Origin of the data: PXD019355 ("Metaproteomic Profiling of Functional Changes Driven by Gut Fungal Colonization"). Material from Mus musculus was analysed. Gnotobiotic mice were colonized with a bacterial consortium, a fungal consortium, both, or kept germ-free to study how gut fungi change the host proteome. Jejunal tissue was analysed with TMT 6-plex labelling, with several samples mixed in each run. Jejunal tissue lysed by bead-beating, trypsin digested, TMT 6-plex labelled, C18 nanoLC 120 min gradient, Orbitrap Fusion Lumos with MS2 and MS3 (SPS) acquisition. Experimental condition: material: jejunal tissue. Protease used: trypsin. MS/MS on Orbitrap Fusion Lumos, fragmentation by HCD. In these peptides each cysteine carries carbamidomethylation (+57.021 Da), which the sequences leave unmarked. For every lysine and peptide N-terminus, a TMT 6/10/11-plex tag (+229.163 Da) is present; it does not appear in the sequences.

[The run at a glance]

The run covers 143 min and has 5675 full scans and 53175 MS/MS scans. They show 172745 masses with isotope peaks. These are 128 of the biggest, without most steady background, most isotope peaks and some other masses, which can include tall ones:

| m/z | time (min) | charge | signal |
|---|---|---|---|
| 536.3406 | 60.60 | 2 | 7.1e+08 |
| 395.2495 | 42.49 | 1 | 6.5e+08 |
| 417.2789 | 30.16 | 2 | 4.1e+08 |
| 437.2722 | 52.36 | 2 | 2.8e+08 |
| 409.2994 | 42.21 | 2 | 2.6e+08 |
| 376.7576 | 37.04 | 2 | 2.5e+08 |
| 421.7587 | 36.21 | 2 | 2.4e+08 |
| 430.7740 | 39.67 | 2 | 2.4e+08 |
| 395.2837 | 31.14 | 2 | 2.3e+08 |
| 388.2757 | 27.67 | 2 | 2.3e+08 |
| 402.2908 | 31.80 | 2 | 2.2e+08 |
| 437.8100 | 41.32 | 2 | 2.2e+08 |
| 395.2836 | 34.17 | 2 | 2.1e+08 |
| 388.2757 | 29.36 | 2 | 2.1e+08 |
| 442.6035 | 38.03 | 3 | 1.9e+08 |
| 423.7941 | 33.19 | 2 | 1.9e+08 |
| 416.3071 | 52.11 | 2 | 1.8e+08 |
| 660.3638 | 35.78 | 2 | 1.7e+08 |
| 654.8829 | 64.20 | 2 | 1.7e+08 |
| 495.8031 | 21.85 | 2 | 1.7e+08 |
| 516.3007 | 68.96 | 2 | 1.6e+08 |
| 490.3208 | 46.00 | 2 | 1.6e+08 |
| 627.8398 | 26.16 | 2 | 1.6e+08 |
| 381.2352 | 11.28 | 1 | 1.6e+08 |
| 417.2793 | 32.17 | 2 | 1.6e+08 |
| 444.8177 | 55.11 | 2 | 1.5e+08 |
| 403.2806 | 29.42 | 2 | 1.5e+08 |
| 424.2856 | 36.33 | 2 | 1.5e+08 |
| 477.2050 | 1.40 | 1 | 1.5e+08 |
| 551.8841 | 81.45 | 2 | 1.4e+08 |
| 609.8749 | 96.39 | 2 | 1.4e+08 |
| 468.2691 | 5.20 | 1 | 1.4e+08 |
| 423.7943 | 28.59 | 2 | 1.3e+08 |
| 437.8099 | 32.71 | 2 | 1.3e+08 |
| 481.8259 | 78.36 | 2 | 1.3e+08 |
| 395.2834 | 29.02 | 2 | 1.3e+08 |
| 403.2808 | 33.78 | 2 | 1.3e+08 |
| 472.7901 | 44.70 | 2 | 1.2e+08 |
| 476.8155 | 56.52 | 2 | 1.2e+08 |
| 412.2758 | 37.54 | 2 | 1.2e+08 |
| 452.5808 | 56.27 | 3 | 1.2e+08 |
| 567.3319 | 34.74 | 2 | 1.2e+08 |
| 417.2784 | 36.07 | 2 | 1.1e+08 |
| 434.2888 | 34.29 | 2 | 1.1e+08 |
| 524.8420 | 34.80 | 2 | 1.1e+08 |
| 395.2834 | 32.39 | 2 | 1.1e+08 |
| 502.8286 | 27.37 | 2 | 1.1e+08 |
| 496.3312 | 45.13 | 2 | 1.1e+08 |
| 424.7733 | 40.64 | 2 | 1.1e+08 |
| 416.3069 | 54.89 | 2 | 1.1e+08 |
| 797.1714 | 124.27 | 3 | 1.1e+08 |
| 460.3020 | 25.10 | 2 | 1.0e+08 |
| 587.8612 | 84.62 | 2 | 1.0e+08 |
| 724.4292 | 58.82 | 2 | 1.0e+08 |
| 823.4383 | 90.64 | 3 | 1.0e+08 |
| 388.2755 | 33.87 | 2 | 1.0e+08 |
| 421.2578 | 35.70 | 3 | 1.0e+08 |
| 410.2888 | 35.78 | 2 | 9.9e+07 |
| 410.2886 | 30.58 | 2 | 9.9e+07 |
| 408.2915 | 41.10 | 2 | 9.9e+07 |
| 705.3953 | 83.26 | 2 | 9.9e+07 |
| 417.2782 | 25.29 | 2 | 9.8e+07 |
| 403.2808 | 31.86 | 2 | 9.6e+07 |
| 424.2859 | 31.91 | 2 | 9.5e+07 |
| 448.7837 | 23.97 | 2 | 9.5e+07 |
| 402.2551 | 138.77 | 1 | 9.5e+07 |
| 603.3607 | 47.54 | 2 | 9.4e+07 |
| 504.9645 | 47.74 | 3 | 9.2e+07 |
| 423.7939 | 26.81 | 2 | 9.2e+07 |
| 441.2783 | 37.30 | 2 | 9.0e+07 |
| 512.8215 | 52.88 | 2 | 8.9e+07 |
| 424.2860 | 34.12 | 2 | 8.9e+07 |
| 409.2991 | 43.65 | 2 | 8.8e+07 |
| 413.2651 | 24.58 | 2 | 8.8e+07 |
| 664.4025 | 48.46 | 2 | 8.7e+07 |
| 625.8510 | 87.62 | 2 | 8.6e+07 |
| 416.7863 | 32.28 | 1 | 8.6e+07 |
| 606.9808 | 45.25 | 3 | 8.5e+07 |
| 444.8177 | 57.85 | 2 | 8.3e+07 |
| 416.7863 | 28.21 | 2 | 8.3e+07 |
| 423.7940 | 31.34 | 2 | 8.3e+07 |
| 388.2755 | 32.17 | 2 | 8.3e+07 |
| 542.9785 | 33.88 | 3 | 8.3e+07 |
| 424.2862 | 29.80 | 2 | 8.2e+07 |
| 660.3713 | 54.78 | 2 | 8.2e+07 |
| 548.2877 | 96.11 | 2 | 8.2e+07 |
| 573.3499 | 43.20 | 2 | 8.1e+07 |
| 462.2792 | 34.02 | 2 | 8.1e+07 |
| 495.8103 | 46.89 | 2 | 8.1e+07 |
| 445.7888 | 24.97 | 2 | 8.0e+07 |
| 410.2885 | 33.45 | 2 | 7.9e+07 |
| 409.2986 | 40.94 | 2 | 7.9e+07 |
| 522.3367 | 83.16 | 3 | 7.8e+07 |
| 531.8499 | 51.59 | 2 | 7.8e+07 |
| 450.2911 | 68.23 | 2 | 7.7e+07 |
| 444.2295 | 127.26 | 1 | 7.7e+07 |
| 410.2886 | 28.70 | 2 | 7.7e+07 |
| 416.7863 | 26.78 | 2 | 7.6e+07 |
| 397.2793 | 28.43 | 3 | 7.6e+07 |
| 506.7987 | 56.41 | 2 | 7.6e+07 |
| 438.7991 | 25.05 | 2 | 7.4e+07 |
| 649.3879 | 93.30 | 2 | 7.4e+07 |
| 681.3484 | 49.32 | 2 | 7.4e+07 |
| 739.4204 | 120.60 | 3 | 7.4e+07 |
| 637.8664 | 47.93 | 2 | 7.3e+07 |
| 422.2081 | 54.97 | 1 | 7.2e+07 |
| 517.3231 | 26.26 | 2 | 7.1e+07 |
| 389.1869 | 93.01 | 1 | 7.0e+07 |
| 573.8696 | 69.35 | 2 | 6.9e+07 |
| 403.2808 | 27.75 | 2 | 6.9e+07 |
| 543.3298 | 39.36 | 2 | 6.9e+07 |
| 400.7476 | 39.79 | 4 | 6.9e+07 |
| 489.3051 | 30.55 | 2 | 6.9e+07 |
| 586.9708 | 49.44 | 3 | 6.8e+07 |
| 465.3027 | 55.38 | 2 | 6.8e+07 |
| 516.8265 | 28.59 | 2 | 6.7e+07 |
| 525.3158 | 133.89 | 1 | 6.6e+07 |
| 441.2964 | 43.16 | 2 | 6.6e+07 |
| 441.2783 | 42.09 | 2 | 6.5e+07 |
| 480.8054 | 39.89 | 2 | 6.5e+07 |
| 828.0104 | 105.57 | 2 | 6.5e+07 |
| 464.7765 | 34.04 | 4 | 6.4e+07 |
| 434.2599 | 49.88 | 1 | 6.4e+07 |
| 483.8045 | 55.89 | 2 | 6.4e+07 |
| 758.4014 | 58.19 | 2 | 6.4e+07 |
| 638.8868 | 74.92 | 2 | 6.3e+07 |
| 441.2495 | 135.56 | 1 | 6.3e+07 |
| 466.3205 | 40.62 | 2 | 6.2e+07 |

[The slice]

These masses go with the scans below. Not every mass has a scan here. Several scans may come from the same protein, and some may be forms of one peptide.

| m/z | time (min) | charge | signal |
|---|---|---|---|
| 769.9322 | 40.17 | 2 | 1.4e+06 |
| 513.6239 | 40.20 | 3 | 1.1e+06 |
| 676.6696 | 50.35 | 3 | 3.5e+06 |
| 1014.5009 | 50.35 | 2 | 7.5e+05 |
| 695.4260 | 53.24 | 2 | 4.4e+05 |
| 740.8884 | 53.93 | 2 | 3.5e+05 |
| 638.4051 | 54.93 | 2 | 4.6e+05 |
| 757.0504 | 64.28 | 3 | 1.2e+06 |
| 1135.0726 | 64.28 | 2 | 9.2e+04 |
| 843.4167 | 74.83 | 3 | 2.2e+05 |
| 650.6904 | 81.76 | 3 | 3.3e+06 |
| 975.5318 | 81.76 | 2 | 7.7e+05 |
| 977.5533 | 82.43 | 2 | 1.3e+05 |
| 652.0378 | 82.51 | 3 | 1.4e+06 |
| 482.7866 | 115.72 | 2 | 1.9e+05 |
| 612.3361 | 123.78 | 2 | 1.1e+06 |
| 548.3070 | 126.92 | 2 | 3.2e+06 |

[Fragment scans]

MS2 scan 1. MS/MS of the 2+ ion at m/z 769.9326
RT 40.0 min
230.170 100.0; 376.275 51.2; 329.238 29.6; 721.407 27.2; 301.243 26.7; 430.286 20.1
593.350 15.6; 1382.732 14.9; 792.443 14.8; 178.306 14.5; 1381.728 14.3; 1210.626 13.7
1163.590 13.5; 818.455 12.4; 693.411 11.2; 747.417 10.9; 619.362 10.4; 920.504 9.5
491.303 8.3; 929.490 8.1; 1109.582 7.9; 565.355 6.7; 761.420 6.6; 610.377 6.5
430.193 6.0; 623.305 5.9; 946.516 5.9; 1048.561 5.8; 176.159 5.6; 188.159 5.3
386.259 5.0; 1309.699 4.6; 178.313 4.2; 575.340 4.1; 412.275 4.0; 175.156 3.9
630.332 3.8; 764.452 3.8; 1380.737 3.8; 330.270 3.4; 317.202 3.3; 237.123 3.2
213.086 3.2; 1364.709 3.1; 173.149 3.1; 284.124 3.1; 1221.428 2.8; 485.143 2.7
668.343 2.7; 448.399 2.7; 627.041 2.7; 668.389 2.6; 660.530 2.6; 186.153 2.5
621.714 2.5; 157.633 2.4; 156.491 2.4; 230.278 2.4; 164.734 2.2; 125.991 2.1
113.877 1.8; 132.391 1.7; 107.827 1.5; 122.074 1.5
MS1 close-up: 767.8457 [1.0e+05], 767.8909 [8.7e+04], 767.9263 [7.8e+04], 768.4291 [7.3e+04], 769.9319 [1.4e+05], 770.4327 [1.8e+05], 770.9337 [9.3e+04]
Candidate: VTYQAQQDK
Confidence: 99%
Ion assignments:
m/z 230.170: cleaved tag
m/z 376.275: y1
m/z 329.238: b1
m/z 721.407: b4
m/z 301.243: a1
m/z 430.286: b2
m/z 593.350: b3
m/z 792.443: b5
m/z 1210.626: y8
m/z 1163.590: b8
m/z 818.455: y5
m/z 693.411: a4
m/z 747.417: y4
m/z 619.362: y3
m/z 920.504: b6
m/z 491.303: y2
m/z 929.490: y6-NH3
m/z 1109.582: y7
m/z 565.355: a3
m/z 761.420: p-NH3(2+)
m/z 946.516: y6
m/z 1048.561: b7
m/z 575.340: b3-H2O
m/z 412.275: b2-H2O
m/z 764.452: a5

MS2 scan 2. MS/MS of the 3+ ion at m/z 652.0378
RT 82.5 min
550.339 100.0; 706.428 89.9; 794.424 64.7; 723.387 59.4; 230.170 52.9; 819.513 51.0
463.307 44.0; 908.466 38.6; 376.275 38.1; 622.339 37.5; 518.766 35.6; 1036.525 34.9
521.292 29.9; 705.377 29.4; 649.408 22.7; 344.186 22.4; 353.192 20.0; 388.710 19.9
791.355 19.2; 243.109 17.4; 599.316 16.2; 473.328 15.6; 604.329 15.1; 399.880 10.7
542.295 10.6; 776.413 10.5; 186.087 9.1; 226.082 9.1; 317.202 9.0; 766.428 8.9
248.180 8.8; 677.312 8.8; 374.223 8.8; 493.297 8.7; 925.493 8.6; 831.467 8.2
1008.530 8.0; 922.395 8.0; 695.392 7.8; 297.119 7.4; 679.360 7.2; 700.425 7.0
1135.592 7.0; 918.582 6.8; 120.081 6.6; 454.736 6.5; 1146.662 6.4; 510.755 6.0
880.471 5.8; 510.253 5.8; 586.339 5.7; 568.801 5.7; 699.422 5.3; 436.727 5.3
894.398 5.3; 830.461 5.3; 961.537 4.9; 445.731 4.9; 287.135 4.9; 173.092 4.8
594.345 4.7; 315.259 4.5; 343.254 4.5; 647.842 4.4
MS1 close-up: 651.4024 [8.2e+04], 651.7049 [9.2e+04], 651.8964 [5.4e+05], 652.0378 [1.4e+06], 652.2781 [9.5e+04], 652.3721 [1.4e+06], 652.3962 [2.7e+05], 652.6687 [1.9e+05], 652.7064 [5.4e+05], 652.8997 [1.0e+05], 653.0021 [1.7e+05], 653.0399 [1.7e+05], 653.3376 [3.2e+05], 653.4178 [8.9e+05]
Candidate: SGFTTANQVLGVSSK
Confidence: 99%
Ion assignments:
m/z 550.339: y3
m/z 706.428: y5
m/z 794.424: b6
m/z 723.387: b5
m/z 230.170: cleaved tag
m/z 819.513: y6
m/z 463.307: y2
m/z 908.466: b7
m/z 376.275: y1
m/z 622.339: b4
m/z 1036.525: b8
m/z 521.292: b3
m/z 705.377: b5-H2O
m/z 649.408: y4
m/z 243.109: int. NQ
m/z 604.329: b4-H2O
m/z 776.413: b6-H2O
m/z 186.087: int. AN
m/z 317.202: b1
m/z 766.428: a6
m/z 374.223: b2
m/z 493.297: a3
m/z 1008.530: a8
m/z 695.392: a5
m/z 1135.592: b9
m/z 918.582: y7
m/z 120.081: imm F
m/z 880.471: a7
m/z 287.135: int. TAN
m/z 173.092: int. TA
m/z 594.345: a4

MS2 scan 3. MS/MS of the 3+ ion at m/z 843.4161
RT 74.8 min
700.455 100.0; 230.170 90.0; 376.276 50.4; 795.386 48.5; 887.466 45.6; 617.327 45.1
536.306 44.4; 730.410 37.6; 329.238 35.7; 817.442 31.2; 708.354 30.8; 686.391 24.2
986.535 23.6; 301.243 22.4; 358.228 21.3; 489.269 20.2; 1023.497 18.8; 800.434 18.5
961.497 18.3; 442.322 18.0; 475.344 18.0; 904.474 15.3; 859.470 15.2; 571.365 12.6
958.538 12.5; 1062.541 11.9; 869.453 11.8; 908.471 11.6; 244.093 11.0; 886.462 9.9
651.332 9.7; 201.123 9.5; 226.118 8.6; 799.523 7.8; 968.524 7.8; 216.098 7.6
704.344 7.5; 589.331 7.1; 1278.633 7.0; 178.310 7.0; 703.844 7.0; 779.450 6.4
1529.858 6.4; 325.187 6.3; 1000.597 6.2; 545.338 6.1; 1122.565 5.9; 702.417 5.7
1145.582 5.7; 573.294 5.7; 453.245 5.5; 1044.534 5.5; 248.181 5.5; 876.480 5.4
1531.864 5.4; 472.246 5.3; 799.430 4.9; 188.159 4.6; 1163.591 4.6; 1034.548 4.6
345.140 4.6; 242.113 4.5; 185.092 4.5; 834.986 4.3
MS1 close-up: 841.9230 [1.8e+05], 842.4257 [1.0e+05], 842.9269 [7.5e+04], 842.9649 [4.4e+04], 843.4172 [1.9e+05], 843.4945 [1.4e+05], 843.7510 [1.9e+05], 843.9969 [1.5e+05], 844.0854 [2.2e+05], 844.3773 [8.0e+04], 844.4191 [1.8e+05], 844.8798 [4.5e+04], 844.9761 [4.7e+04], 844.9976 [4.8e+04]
Candidate: QMQLSSGTTNEVDISGDCK
Confidence: 99%
Ion assignments:
m/z 230.170: cleaved tag
m/z 376.276: y1
m/z 795.386: y5
m/z 617.327: b3
m/z 536.306: y2
m/z 730.410: b4
m/z 817.442: b5
m/z 708.354: y4
m/z 358.228: b1
m/z 489.269: b2
m/z 1023.497: y7
m/z 961.497: b7
m/z 904.474: b6
m/z 1062.541: b8
m/z 908.471: y6
m/z 244.093: int. NE
m/z 886.462: b6-H2O
m/z 651.332: y3
m/z 201.123: int. LS
m/z 216.098: int. TN
m/z 589.331: a3
m/z 1122.565: y8
m/z 702.417: a4
m/z 1145.582: b9-H2O
m/z 1044.534: b8-H2O
m/z 876.480: a6
m/z 472.246: b2-NH3
m/z 799.430: b5-H2O
m/z 1163.591: b9
m/z 1034.548: a8
m/z 345.140: int. TNE

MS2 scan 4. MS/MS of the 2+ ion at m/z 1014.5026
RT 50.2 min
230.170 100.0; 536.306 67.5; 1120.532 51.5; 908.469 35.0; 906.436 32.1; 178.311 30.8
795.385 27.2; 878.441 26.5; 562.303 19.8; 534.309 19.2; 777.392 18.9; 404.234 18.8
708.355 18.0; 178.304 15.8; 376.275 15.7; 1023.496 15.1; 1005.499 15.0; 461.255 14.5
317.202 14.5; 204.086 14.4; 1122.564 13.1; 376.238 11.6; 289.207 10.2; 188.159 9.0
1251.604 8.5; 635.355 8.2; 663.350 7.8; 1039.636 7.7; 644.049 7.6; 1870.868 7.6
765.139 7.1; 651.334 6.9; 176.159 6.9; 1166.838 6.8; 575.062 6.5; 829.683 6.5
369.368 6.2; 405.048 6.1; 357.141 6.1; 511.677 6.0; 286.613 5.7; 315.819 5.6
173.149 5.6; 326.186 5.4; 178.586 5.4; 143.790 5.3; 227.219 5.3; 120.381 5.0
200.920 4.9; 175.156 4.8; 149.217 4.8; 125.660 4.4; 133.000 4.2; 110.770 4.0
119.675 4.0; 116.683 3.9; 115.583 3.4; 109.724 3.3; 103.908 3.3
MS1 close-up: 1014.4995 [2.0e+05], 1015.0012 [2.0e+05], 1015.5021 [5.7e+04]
Against scan 3, this peptide measures about 500.24 Da lighter. Recurring here: that scan's y1, y2, y3, y4, y5, y6, y7 and y8. Shifted by that mass: that scan's b5 to 317.202 (b1 here), b6 to 404.234 (b2 here), b7 to 461.255 (b3 here), b8 to 562.303 (b4 here), b9 to 663.350 (b5 here).
Candidate: SSGTTNEVDISGDCK
Confidence: 99%
Ion assignments:
m/z 230.170: cleaved tag
m/z 536.306: y2
m/z 1120.532: b9
m/z 908.469: y6
m/z 906.436: b7
m/z 795.385: y5
m/z 878.441: a7
m/z 562.303: b4
m/z 534.309: a4
m/z 777.392: b6
m/z 404.234: b2
m/z 708.355: y4
m/z 376.275: y1
m/z 1023.496: y7
m/z 1005.499: b8
m/z 461.255: b3
m/z 317.202: b1
m/z 1122.564: y8
m/z 376.238: a2
m/z 289.207: a1
m/z 1251.604: y9
m/z 635.355: a5
m/z 663.350: b5
m/z 651.334: y3

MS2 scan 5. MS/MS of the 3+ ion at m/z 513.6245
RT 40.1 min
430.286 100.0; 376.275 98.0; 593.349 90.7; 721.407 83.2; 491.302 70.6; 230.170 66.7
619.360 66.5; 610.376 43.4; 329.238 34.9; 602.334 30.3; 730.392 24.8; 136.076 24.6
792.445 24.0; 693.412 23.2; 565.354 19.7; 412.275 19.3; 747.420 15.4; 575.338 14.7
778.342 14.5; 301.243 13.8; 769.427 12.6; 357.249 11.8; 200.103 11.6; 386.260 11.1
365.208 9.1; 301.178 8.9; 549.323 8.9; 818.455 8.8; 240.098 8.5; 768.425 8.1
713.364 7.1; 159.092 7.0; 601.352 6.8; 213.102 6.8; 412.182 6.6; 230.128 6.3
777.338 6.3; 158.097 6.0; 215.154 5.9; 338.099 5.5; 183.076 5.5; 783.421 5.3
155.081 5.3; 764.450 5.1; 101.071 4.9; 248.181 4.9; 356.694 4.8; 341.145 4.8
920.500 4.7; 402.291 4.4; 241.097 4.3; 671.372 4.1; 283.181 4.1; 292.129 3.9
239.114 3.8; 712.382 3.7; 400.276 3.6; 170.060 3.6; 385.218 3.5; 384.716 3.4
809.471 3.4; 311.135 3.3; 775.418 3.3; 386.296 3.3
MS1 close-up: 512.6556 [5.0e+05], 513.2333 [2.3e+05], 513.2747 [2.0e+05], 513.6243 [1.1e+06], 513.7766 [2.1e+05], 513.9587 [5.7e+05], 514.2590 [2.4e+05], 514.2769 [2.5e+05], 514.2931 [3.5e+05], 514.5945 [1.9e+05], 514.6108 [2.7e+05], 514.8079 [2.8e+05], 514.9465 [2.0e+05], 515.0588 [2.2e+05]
Same neutral mass as scan 1, in a different charge state and at about the same time. Recurring here: scan 1's b4, b5, b6, y1, y2, y3, y4 and y5.
Candidate: VTYQAQQDK
Confidence: 99%
Ion assignments:
m/z 430.286: b2
m/z 376.275: y1
m/z 593.349: b3
m/z 721.407: b4
m/z 491.302: y2
m/z 230.170: cleaved tag
m/z 619.360: y3
m/z 329.238: b1
m/z 602.334: y3-NH3
m/z 730.392: y4-NH3
m/z 136.076: imm Y
m/z 792.445: b5
m/z 693.412: a4
m/z 565.354: a3
m/z 412.275: b2-H2O
m/z 747.420: y4
m/z 575.338: b3-H2O
m/z 301.243: a1
m/z 200.103: int. QA
m/z 365.208: y4-H2O(2+)
m/z 301.178: y3-H2O(2+)
m/z 818.455: y5
m/z 601.352: y3-H2O
m/z 764.450: a5
m/z 101.071: imm Q
m/z 920.500: b6
m/z 402.291: a2
m/z 292.129: int. YQ
m/z 775.418: b5-NH3

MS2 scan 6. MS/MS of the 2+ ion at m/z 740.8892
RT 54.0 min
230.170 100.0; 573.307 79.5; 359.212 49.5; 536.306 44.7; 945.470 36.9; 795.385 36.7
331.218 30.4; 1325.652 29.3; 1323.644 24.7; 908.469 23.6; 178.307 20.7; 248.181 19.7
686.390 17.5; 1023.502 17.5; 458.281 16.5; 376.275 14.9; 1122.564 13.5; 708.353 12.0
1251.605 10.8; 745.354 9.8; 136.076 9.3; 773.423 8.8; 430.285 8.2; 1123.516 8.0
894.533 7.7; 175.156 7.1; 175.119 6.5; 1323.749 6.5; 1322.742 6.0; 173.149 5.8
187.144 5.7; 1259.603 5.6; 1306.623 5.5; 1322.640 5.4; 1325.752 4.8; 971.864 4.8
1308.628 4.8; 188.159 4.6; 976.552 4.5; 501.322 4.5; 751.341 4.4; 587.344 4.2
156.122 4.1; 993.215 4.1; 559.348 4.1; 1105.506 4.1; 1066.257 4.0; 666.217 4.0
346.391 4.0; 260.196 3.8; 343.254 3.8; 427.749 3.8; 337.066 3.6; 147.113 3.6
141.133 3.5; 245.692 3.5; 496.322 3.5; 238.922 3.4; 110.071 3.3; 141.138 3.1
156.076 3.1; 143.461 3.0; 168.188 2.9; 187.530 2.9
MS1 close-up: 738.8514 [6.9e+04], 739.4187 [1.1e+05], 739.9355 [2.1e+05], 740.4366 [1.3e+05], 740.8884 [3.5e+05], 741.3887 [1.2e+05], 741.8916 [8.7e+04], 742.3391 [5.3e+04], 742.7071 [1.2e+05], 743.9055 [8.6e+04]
Against scan 4, this peptide measures about 547.23 Da lighter. Shared peaks include scan 4's y1, y2, y4, y5, y6, y7 and y8. Moved by the same mass: scan 4's b7 to 359.212 (b1 here), b8 to 458.281 (b2 here), b9 to 573.307 (b3 here).
Candidate: EVDISGDCK
Confidence: 99%
Ion assignments:
m/z 230.170: cleaved tag
m/z 573.307: b3
m/z 359.212: b1
m/z 536.306: y2
m/z 945.470: b7
m/z 795.385: y5
m/z 331.218: a1
m/z 908.469: y6
m/z 686.390: b4
m/z 1023.502: y7
m/z 458.281: b2
m/z 376.275: y1
m/z 1122.564: y8
m/z 708.353: y4
m/z 773.423: b5
m/z 430.285: a2
m/z 1105.506: b8

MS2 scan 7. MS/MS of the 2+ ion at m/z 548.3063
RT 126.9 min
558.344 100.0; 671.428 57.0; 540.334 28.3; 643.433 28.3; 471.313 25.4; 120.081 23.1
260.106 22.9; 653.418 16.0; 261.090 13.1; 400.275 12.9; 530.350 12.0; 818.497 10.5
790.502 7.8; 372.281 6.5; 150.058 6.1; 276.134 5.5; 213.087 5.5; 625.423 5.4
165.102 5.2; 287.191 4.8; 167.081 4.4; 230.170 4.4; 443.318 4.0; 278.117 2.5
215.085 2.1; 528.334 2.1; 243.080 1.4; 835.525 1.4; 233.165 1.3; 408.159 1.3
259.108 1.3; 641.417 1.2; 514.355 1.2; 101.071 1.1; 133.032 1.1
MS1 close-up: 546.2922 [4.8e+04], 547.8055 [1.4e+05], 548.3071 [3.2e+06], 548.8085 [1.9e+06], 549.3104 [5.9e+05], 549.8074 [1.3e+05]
Candidate: GLASLFQM
Confidence: 99%
Ion assignments:
m/z 558.344: b4
m/z 671.428: b5
m/z 540.334: b4-H2O
m/z 643.433: a5
m/z 471.313: b3
m/z 120.081: imm F
m/z 260.106: y2-H2O
m/z 653.418: b5-H2O
m/z 261.090: y2-NH3
m/z 400.275: b2
m/z 530.350: a4
m/z 818.497: b6
m/z 790.502: a6
m/z 372.281: a2
m/z 150.058: y1
m/z 276.134: int. FQ
m/z 287.191: b1
m/z 230.170: cleaved tag
m/z 443.318: a3
m/z 278.117: y2
m/z 408.159: y3-NH3
m/z 101.071: imm Q

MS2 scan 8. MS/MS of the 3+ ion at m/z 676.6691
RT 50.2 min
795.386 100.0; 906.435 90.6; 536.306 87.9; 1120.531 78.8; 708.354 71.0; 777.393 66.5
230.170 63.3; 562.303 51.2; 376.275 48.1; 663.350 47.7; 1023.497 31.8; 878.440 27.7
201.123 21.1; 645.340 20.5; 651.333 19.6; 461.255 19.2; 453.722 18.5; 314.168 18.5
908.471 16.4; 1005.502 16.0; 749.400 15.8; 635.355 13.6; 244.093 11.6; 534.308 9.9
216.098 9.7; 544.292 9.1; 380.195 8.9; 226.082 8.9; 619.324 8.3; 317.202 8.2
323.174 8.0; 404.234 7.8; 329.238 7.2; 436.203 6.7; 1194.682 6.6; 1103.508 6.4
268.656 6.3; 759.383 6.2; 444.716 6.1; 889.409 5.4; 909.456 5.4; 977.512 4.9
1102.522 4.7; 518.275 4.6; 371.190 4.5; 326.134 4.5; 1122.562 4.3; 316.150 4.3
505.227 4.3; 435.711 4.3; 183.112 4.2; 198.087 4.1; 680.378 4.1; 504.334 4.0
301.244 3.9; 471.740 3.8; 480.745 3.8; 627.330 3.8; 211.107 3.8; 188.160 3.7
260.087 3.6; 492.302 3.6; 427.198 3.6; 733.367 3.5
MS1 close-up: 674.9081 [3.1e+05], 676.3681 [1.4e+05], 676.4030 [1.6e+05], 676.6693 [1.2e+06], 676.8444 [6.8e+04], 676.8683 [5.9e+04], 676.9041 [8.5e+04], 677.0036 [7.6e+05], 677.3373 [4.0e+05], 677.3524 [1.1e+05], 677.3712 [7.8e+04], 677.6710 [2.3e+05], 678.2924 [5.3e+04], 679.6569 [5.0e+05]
The same neutral mass as scan 4, in a different charge state and at about the same time. Shared peaks include that scan's y1, y2, y3, y4, y5, y6, y7 and y8.
Candidate: SSGTTNEVDISGDCK
Confidence: 99%
Ion assignments:
m/z 795.386: y5
m/z 906.435: b7
m/z 536.306: y2
m/z 1120.531: b9
m/z 708.354: y4
m/z 777.393: b6
m/z 230.170: cleaved tag
m/z 562.303: b4
m/z 376.275: y1
m/z 663.350: b5
m/z 1023.497: y7
m/z 878.440: a7
m/z 201.123: int. IS
m/z 645.340: b5-H2O
m/z 651.333: y3
m/z 461.255: b3
m/z 908.471: y6
m/z 1005.502: b8
m/z 749.400: a6
m/z 635.355: a5
m/z 244.093: int. NE
m/z 534.308: a4
m/z 216.098: int. TN
m/z 544.292: b4-H2O
m/z 226.082: int. NE-H2O
m/z 317.202: b1
m/z 404.234: b2
m/z 1103.508: b9-NH3
m/z 268.656: y2(2+)
m/z 759.383: b6-H2O
m/z 889.409: b7-NH3
m/z 977.512: a8
m/z 1102.522: b9-H2O
m/z 1122.562: y8
m/z 316.150: int. DIS
m/z 183.112: int. IS-H2O
m/z 198.087: int. TN-H2O
m/z 260.087: int. SGD

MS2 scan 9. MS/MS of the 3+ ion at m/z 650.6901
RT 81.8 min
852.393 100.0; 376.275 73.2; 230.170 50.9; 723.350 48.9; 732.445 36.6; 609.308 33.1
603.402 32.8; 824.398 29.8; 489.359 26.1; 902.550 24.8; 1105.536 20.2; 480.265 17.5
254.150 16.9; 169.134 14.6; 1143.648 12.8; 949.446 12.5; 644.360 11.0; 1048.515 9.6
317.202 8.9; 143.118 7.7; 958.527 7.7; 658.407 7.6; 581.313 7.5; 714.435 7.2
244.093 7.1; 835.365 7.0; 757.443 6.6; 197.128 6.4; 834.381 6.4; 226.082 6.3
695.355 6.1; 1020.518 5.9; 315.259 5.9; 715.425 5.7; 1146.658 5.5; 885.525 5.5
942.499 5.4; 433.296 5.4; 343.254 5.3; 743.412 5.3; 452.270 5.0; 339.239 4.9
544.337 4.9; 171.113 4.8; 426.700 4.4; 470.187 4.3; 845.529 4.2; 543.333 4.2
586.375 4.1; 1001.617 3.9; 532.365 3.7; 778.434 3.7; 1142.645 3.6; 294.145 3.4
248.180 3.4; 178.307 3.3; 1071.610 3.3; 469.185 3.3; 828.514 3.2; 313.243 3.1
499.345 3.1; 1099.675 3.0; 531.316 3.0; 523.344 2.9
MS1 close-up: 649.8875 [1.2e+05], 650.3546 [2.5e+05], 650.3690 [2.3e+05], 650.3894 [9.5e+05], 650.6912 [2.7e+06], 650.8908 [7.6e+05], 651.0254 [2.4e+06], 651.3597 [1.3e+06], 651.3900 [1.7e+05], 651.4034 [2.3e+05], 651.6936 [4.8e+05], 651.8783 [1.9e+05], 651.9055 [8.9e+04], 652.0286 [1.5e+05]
Candidate: SYENEPVGIENLK
Confidence: 99%
Ion assignments:
m/z 852.393: b5
m/z 376.275: y1
m/z 230.170: cleaved tag
m/z 723.350: b4
m/z 732.445: y4
m/z 609.308: b3
m/z 603.402: y3
m/z 824.398: a5
m/z 489.359: y2
m/z 902.550: y6
m/z 1105.536: b8
m/z 480.265: b2
m/z 254.150: int. PVG
m/z 169.134: int. PV-CO
m/z 949.446: b6
m/z 1048.515: b7
m/z 317.202: b1
m/z 143.118: int. GI-CO
m/z 581.313: a3
m/z 714.435: y4-H2O
m/z 244.093: int. EN
m/z 835.365: b5-NH3
m/z 197.128: int. PV
m/z 834.381: b5-H2O
m/z 226.082: int. EN-H2O
m/z 695.355: a4
m/z 1020.518: a7
m/z 715.425: y4-NH3
m/z 885.525: y6-NH3
m/z 452.270: a2
m/z 171.113: int. GI
m/z 470.187: int. ENEP
m/z 845.529: y5
m/z 586.375: y3-NH3
m/z 1001.617: y7

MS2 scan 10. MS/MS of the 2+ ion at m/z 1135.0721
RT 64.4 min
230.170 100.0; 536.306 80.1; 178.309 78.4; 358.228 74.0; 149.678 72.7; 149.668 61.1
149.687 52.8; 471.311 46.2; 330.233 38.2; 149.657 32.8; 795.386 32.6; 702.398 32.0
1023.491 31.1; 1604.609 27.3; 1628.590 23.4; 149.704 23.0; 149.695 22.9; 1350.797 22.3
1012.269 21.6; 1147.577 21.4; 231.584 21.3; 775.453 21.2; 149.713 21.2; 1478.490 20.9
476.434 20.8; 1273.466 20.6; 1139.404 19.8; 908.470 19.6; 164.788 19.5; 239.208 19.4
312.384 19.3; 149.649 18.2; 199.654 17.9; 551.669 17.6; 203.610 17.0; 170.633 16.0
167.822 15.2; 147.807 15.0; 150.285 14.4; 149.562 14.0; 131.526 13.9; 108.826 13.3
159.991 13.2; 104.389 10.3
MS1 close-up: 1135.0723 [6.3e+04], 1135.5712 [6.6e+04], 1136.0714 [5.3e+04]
Compared with scan 4, the neutral mass is about 241.14 Da heavier. Recurring here: scan 4's y2, y5, y6 and y7. Moved by the same mass: scan 4's b3 to 702.398 (b5 here), b7 to 1147.577 (b9 here).
Candidate: QLSSGTTNEVDISGDCK
Confidence: 99%
Ion assignments:
m/z 230.170: cleaved tag
m/z 536.306: y2
m/z 358.228: b1
m/z 471.311: b2
m/z 330.233: a1
m/z 795.386: y5
m/z 702.398: b5
m/z 1023.491: y7
m/z 1147.577: b9
m/z 908.470: y6

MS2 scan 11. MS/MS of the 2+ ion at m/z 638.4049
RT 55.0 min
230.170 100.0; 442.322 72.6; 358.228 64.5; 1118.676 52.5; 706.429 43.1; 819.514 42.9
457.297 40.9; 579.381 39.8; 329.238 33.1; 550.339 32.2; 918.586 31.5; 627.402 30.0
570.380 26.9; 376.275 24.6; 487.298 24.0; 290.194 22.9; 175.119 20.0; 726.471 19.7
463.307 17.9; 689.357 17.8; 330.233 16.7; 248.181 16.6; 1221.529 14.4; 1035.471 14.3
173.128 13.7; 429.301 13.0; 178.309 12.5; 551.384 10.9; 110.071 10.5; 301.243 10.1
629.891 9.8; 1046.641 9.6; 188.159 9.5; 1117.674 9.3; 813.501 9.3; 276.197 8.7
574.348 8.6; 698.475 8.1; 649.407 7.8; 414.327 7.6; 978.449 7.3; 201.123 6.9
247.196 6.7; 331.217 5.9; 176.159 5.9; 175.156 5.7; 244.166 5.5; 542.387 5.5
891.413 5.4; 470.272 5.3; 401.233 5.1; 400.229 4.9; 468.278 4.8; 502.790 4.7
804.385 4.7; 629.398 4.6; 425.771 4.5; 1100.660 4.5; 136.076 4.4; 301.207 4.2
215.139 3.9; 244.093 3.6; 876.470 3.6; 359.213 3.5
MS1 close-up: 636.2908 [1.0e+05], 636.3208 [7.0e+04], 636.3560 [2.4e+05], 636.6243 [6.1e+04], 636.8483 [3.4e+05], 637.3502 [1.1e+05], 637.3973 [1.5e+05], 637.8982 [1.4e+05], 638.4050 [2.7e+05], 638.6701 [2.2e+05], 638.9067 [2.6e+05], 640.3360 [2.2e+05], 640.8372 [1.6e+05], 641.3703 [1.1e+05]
Relative to scan 2, this peptide measures about 678.30 Da lighter. The peaks in common include scan 2's y1, y2, y3, y4, y5, y6 and y7. Moved by the same mass: scan 2's b8 to 358.228 (b1 here), b9 to 457.297 (b2 here).
Candidate: QVLGVSSK
Confidence: 99%
Ion assignments:
m/z 230.170: cleaved tag
m/z 358.228: b1
m/z 706.429: y5
m/z 819.514: y6
m/z 457.297: b2
m/z 550.339: y3
m/z 918.586: y7
m/z 627.402: b4
m/z 570.380: b3
m/z 376.275: y1
m/z 726.471: b5
m/z 463.307: y2
m/z 330.233: a1
m/z 429.301: a2
m/z 629.891: p-NH3(2+)
m/z 813.501: b6
m/z 698.475: a5
m/z 649.407: y4
m/z 542.387: a3
m/z 629.398: p-H2O(2+)

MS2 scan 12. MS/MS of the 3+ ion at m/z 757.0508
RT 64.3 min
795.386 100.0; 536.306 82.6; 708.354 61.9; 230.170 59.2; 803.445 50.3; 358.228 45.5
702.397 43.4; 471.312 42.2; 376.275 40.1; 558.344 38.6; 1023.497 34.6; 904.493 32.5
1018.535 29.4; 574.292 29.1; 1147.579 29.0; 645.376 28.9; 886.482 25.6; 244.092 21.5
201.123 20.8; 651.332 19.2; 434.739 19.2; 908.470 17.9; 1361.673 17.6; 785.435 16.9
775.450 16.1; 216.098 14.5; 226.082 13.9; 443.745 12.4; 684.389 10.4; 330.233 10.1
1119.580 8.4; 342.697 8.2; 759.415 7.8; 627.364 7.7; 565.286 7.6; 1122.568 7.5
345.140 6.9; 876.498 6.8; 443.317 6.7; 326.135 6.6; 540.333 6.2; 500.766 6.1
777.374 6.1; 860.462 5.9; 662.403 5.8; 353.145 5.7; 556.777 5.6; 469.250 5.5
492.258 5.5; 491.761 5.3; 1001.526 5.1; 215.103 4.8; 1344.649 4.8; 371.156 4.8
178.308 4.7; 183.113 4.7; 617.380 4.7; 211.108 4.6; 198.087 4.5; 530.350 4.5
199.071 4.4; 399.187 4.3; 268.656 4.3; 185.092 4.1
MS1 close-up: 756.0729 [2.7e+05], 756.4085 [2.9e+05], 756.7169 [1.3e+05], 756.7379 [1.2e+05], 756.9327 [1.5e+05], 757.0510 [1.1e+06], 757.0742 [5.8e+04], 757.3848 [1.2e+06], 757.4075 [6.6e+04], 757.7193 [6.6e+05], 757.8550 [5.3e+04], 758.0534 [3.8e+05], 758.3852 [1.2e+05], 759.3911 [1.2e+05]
Same neutral mass as scan 10, in a different charge state and at about the same time. Shared peaks include that scan's b1, b2, b5, b9, y2, y5, y6 and y7.
Candidate: QLSSGTTNEVDISGDCK
Confidence: 99%
Ion assignments:
m/z 795.386: y5
m/z 536.306: y2
m/z 708.354: y4
m/z 230.170: cleaved tag
m/z 803.445: b6
m/z 358.228: b1
m/z 702.397: b5
m/z 471.312: b2
m/z 376.275: y1
m/z 558.344: b3
m/z 1023.497: y7
m/z 904.493: b7
m/z 1018.535: b8
m/z 1147.579: b9
m/z 645.376: b4
m/z 886.482: b7-H2O
m/z 244.092: int. NE
m/z 201.123: int. LS
m/z 651.332: y3
m/z 908.470: y6
m/z 1361.673: b11
m/z 785.435: b6-H2O
m/z 775.450: a6
m/z 216.098: int. TN
m/z 226.082: int. NE-H2O
m/z 684.389: b5-H2O
m/z 330.233: a1
m/z 1119.580: a9
m/z 627.364: b4-H2O
m/z 1122.568: y8
m/z 345.140: int. TNE
m/z 876.498: a7
m/z 443.317: a2
m/z 540.333: b3-H2O
m/z 777.374: y5-H2O
m/z 215.103: int. VD
m/z 1344.649: b11-NH3
m/z 183.113: int. LS-H2O
m/z 617.380: a4
m/z 198.087: int. TN-H2O
m/z 530.350: a3
m/z 268.656: y2(2+)

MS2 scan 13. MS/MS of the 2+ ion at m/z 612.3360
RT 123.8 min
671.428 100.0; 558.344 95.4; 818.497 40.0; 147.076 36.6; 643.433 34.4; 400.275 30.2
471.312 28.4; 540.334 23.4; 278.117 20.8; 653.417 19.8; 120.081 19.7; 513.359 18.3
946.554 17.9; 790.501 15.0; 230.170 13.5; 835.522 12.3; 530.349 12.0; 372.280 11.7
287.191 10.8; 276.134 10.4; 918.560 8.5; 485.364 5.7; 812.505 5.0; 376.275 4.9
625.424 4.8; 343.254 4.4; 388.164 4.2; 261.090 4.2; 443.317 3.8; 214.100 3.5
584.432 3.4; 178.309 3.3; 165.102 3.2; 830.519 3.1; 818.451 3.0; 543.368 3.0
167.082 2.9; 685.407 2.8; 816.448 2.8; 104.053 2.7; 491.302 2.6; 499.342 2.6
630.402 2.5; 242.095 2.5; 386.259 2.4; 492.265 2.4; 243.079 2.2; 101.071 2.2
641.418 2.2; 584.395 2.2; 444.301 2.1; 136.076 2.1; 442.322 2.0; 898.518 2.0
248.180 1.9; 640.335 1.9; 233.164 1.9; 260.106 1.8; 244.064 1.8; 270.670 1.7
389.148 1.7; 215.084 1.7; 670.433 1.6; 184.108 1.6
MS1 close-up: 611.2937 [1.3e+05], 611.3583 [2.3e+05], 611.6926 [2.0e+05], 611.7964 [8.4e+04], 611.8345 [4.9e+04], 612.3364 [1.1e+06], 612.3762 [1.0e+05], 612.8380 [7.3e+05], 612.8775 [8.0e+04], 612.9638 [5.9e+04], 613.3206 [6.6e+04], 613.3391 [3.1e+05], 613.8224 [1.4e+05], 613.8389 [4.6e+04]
Against scan 7, the neutral mass is about 128.06 Da heavier. The peaks in common include scan 7's b1, b2, b3, b4, b5 and b6. Moved by the same mass: scan 7's y1 to 278.117 (y2 here).
Candidate: GLASLFQMQ
Confidence: 99%
Ion assignments:
m/z 671.428: b5
m/z 558.344: b4
m/z 818.497: b6
m/z 147.076: y1
m/z 643.433: a5
m/z 400.275: b2
m/z 471.312: b3
m/z 540.334: b4-H2O
m/z 278.117: y2
m/z 653.417: b5-H2O
m/z 120.081: imm F
m/z 946.554: b7
m/z 790.501: a6
m/z 230.170: cleaved tag
m/z 530.349: a4
m/z 372.280: a2
m/z 287.191: b1
m/z 276.134: int. FQ
m/z 918.560: a7
m/z 388.164: y3-H2O
m/z 261.090: y2-NH3
m/z 443.317: a3
m/z 104.053: imm M
m/z 101.071: imm Q
m/z 260.106: y2-H2O
m/z 389.148: y3-NH3

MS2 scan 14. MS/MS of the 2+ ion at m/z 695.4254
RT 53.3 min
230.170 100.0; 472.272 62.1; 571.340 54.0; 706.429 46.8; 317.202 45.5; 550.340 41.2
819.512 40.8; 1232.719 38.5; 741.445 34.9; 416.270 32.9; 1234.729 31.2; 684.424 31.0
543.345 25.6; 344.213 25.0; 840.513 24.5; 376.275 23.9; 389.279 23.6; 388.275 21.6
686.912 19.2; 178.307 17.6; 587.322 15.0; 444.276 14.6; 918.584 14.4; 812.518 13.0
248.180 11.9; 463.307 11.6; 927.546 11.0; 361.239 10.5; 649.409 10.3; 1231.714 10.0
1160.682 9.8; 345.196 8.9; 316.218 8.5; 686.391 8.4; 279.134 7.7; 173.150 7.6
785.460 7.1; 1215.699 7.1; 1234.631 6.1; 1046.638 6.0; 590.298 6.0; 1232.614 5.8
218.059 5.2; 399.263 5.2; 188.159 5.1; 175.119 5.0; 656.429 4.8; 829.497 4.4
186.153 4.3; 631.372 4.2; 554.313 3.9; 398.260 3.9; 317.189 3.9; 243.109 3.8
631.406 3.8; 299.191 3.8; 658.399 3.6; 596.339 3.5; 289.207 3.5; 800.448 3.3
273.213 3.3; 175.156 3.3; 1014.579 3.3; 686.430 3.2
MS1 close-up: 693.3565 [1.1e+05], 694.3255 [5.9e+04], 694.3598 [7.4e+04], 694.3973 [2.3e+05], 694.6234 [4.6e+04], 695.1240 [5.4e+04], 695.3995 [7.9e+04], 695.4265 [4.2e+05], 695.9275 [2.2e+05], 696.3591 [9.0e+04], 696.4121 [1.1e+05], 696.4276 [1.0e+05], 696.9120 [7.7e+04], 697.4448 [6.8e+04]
Against scan 11, this peptide measures about 114.04 Da heavier. The peaks in common include scan 11's y1, y2, y3, y4, y5, y6 and y7. Shifted by that mass: that scan's b1 to 472.272 (b2 here), b2 to 571.340 (b3 here), b3 to 684.424 (b4 here), b4 to 741.445 (b5 here), b5 to 840.513 (b6 here).
Candidate: NQVLGVSSK
Confidence: 99%
Ion assignments:
m/z 230.170: cleaved tag
m/z 472.272: b2
m/z 571.340: b3
m/z 706.429: y5
m/z 550.340: y3
m/z 819.512: y6
m/z 741.445: b5
m/z 684.424: b4
m/z 543.345: a3
m/z 344.213: b1
m/z 840.513: b6
m/z 376.275: y1
m/z 686.912: p-NH3(2+)
m/z 444.276: a2
m/z 918.584: y7
m/z 812.518: a6
m/z 463.307: y2
m/z 927.546: b7
m/z 649.409: y4
m/z 316.218: a1
m/z 1046.638: y8
m/z 656.429: a4
m/z 554.313: b3-NH3
m/z 1014.579: b8

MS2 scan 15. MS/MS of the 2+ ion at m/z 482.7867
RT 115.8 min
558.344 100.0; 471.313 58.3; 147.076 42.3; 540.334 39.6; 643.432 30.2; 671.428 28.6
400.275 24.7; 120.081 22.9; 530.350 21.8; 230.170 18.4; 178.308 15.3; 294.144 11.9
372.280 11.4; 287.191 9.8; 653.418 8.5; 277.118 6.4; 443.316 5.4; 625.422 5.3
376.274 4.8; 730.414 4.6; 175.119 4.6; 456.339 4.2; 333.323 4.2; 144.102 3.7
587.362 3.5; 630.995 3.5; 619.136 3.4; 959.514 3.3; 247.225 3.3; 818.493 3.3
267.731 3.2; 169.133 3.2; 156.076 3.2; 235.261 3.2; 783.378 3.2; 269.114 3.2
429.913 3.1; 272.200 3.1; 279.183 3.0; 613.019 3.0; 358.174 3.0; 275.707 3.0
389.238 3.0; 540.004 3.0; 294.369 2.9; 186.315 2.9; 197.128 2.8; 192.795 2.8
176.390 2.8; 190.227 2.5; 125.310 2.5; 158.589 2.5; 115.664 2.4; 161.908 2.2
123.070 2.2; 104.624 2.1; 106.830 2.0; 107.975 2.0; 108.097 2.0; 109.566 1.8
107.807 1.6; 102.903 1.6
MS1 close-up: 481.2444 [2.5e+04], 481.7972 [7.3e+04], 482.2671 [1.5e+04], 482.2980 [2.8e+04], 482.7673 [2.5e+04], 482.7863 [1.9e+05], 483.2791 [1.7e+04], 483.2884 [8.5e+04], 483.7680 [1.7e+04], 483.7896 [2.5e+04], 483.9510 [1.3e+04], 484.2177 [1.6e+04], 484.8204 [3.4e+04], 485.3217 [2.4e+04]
Relative to scan 7, the neutral mass is about 131.04 Da lighter. Recurring here: scan 7's b1, b2, b3, b4, b5 and b6. Moved by the same mass: that scan's y2 to 147.076 (y1 here).
Candidate: GLASLFQ
Confidence: 98%
Ion assignments:
m/z 558.344: b4
m/z 471.313: b3
m/z 147.076: y1
m/z 540.334: b4-H2O
m/z 643.432: a5
m/z 671.428: b5
m/z 400.275: b2
m/z 120.081: imm F
m/z 530.350: a4
m/z 230.170: cleaved tag
m/z 294.144: y2
m/z 372.280: a2
m/z 287.191: b1
m/z 653.418: b5-H2O
m/z 277.118: y2-NH3
m/z 443.316: a3
m/z 818.493: b6

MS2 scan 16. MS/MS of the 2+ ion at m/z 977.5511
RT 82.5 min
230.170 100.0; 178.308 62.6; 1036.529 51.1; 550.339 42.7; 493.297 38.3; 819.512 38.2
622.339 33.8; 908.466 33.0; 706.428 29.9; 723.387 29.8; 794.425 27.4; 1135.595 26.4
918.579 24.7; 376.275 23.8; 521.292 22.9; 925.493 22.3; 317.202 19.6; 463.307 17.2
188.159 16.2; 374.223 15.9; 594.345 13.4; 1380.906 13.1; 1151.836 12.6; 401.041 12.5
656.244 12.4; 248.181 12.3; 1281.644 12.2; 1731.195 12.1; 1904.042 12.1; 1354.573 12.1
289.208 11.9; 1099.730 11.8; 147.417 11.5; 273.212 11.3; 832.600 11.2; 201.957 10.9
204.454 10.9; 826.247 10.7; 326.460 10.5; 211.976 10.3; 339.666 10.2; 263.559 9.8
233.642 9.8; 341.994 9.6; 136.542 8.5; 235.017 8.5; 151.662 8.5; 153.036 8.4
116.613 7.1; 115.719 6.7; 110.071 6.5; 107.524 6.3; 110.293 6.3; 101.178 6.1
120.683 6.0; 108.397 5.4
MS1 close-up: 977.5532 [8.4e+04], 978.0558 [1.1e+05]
The same neutral mass as scan 2, in a different charge state and at about the same time. Shared peaks include that scan's b8, b9, y1, y2, y3, y5, y6 and y7.
Candidate: SGFTTANQVLGVSSK
Confidence: 99%
Ion assignments:
m/z 230.170: cleaved tag
m/z 1036.529: b8
m/z 550.339: y3
m/z 493.297: a3
m/z 819.512: y6
m/z 622.339: b4
m/z 908.466: b7
m/z 706.428: y5
m/z 723.387: b5
m/z 794.425: b6
m/z 1135.595: b9
m/z 918.579: y7
m/z 376.275: y1
m/z 521.292: b3
m/z 317.202: b1
m/z 463.307: y2
m/z 374.223: b2
m/z 594.345: a4
m/z 289.208: a1

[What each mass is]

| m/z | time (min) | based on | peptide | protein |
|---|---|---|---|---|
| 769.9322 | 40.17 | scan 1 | VTYQAQQDK | Mttp |
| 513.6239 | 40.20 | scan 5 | VTYQAQQDK | Mttp |
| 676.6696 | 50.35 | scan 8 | SSGTTNEVDISGDCK | Mttp |
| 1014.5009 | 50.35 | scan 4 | SSGTTNEVDISGDCK | Mttp |
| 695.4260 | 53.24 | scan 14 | NQVLGVSSK | Mttp |
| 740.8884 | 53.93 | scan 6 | EVDISGDCK | Mttp |
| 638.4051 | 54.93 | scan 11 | QVLGVSSK | Mttp |
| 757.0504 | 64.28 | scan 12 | QLSSGTTNEVDISGDCK | Mttp |
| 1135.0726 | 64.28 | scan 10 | QLSSGTTNEVDISGDCK | Mttp |
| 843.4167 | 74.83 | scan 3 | QMQLSSGTTNEVDISGDCK | Mttp |
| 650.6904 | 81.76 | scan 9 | SYENEPVGIENLK | Mttp |
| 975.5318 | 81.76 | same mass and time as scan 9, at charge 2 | SYENEPVGIENLK | Mttp |
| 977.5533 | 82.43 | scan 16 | SGFTTANQVLGVSSK | Mttp |
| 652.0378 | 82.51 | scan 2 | SGFTTANQVLGVSSK | Mttp |
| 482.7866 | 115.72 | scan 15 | GLASLFQ | Mttp |
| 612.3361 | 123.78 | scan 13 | GLASLFQMQ | Mttp |
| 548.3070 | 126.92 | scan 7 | GLASLFQM | Mttp |

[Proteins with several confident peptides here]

- Scans 1, 2, 3, 4, 5, 6, 7, 8, 9, 10, 11, 12, 13, 14, 15 and 16: 12 peptides of Microsomal triglyceride transfer protein large subunit (Mttp, O08601). These scans cover residues 137-149, 151-184 and 199-213 of its 894 residues.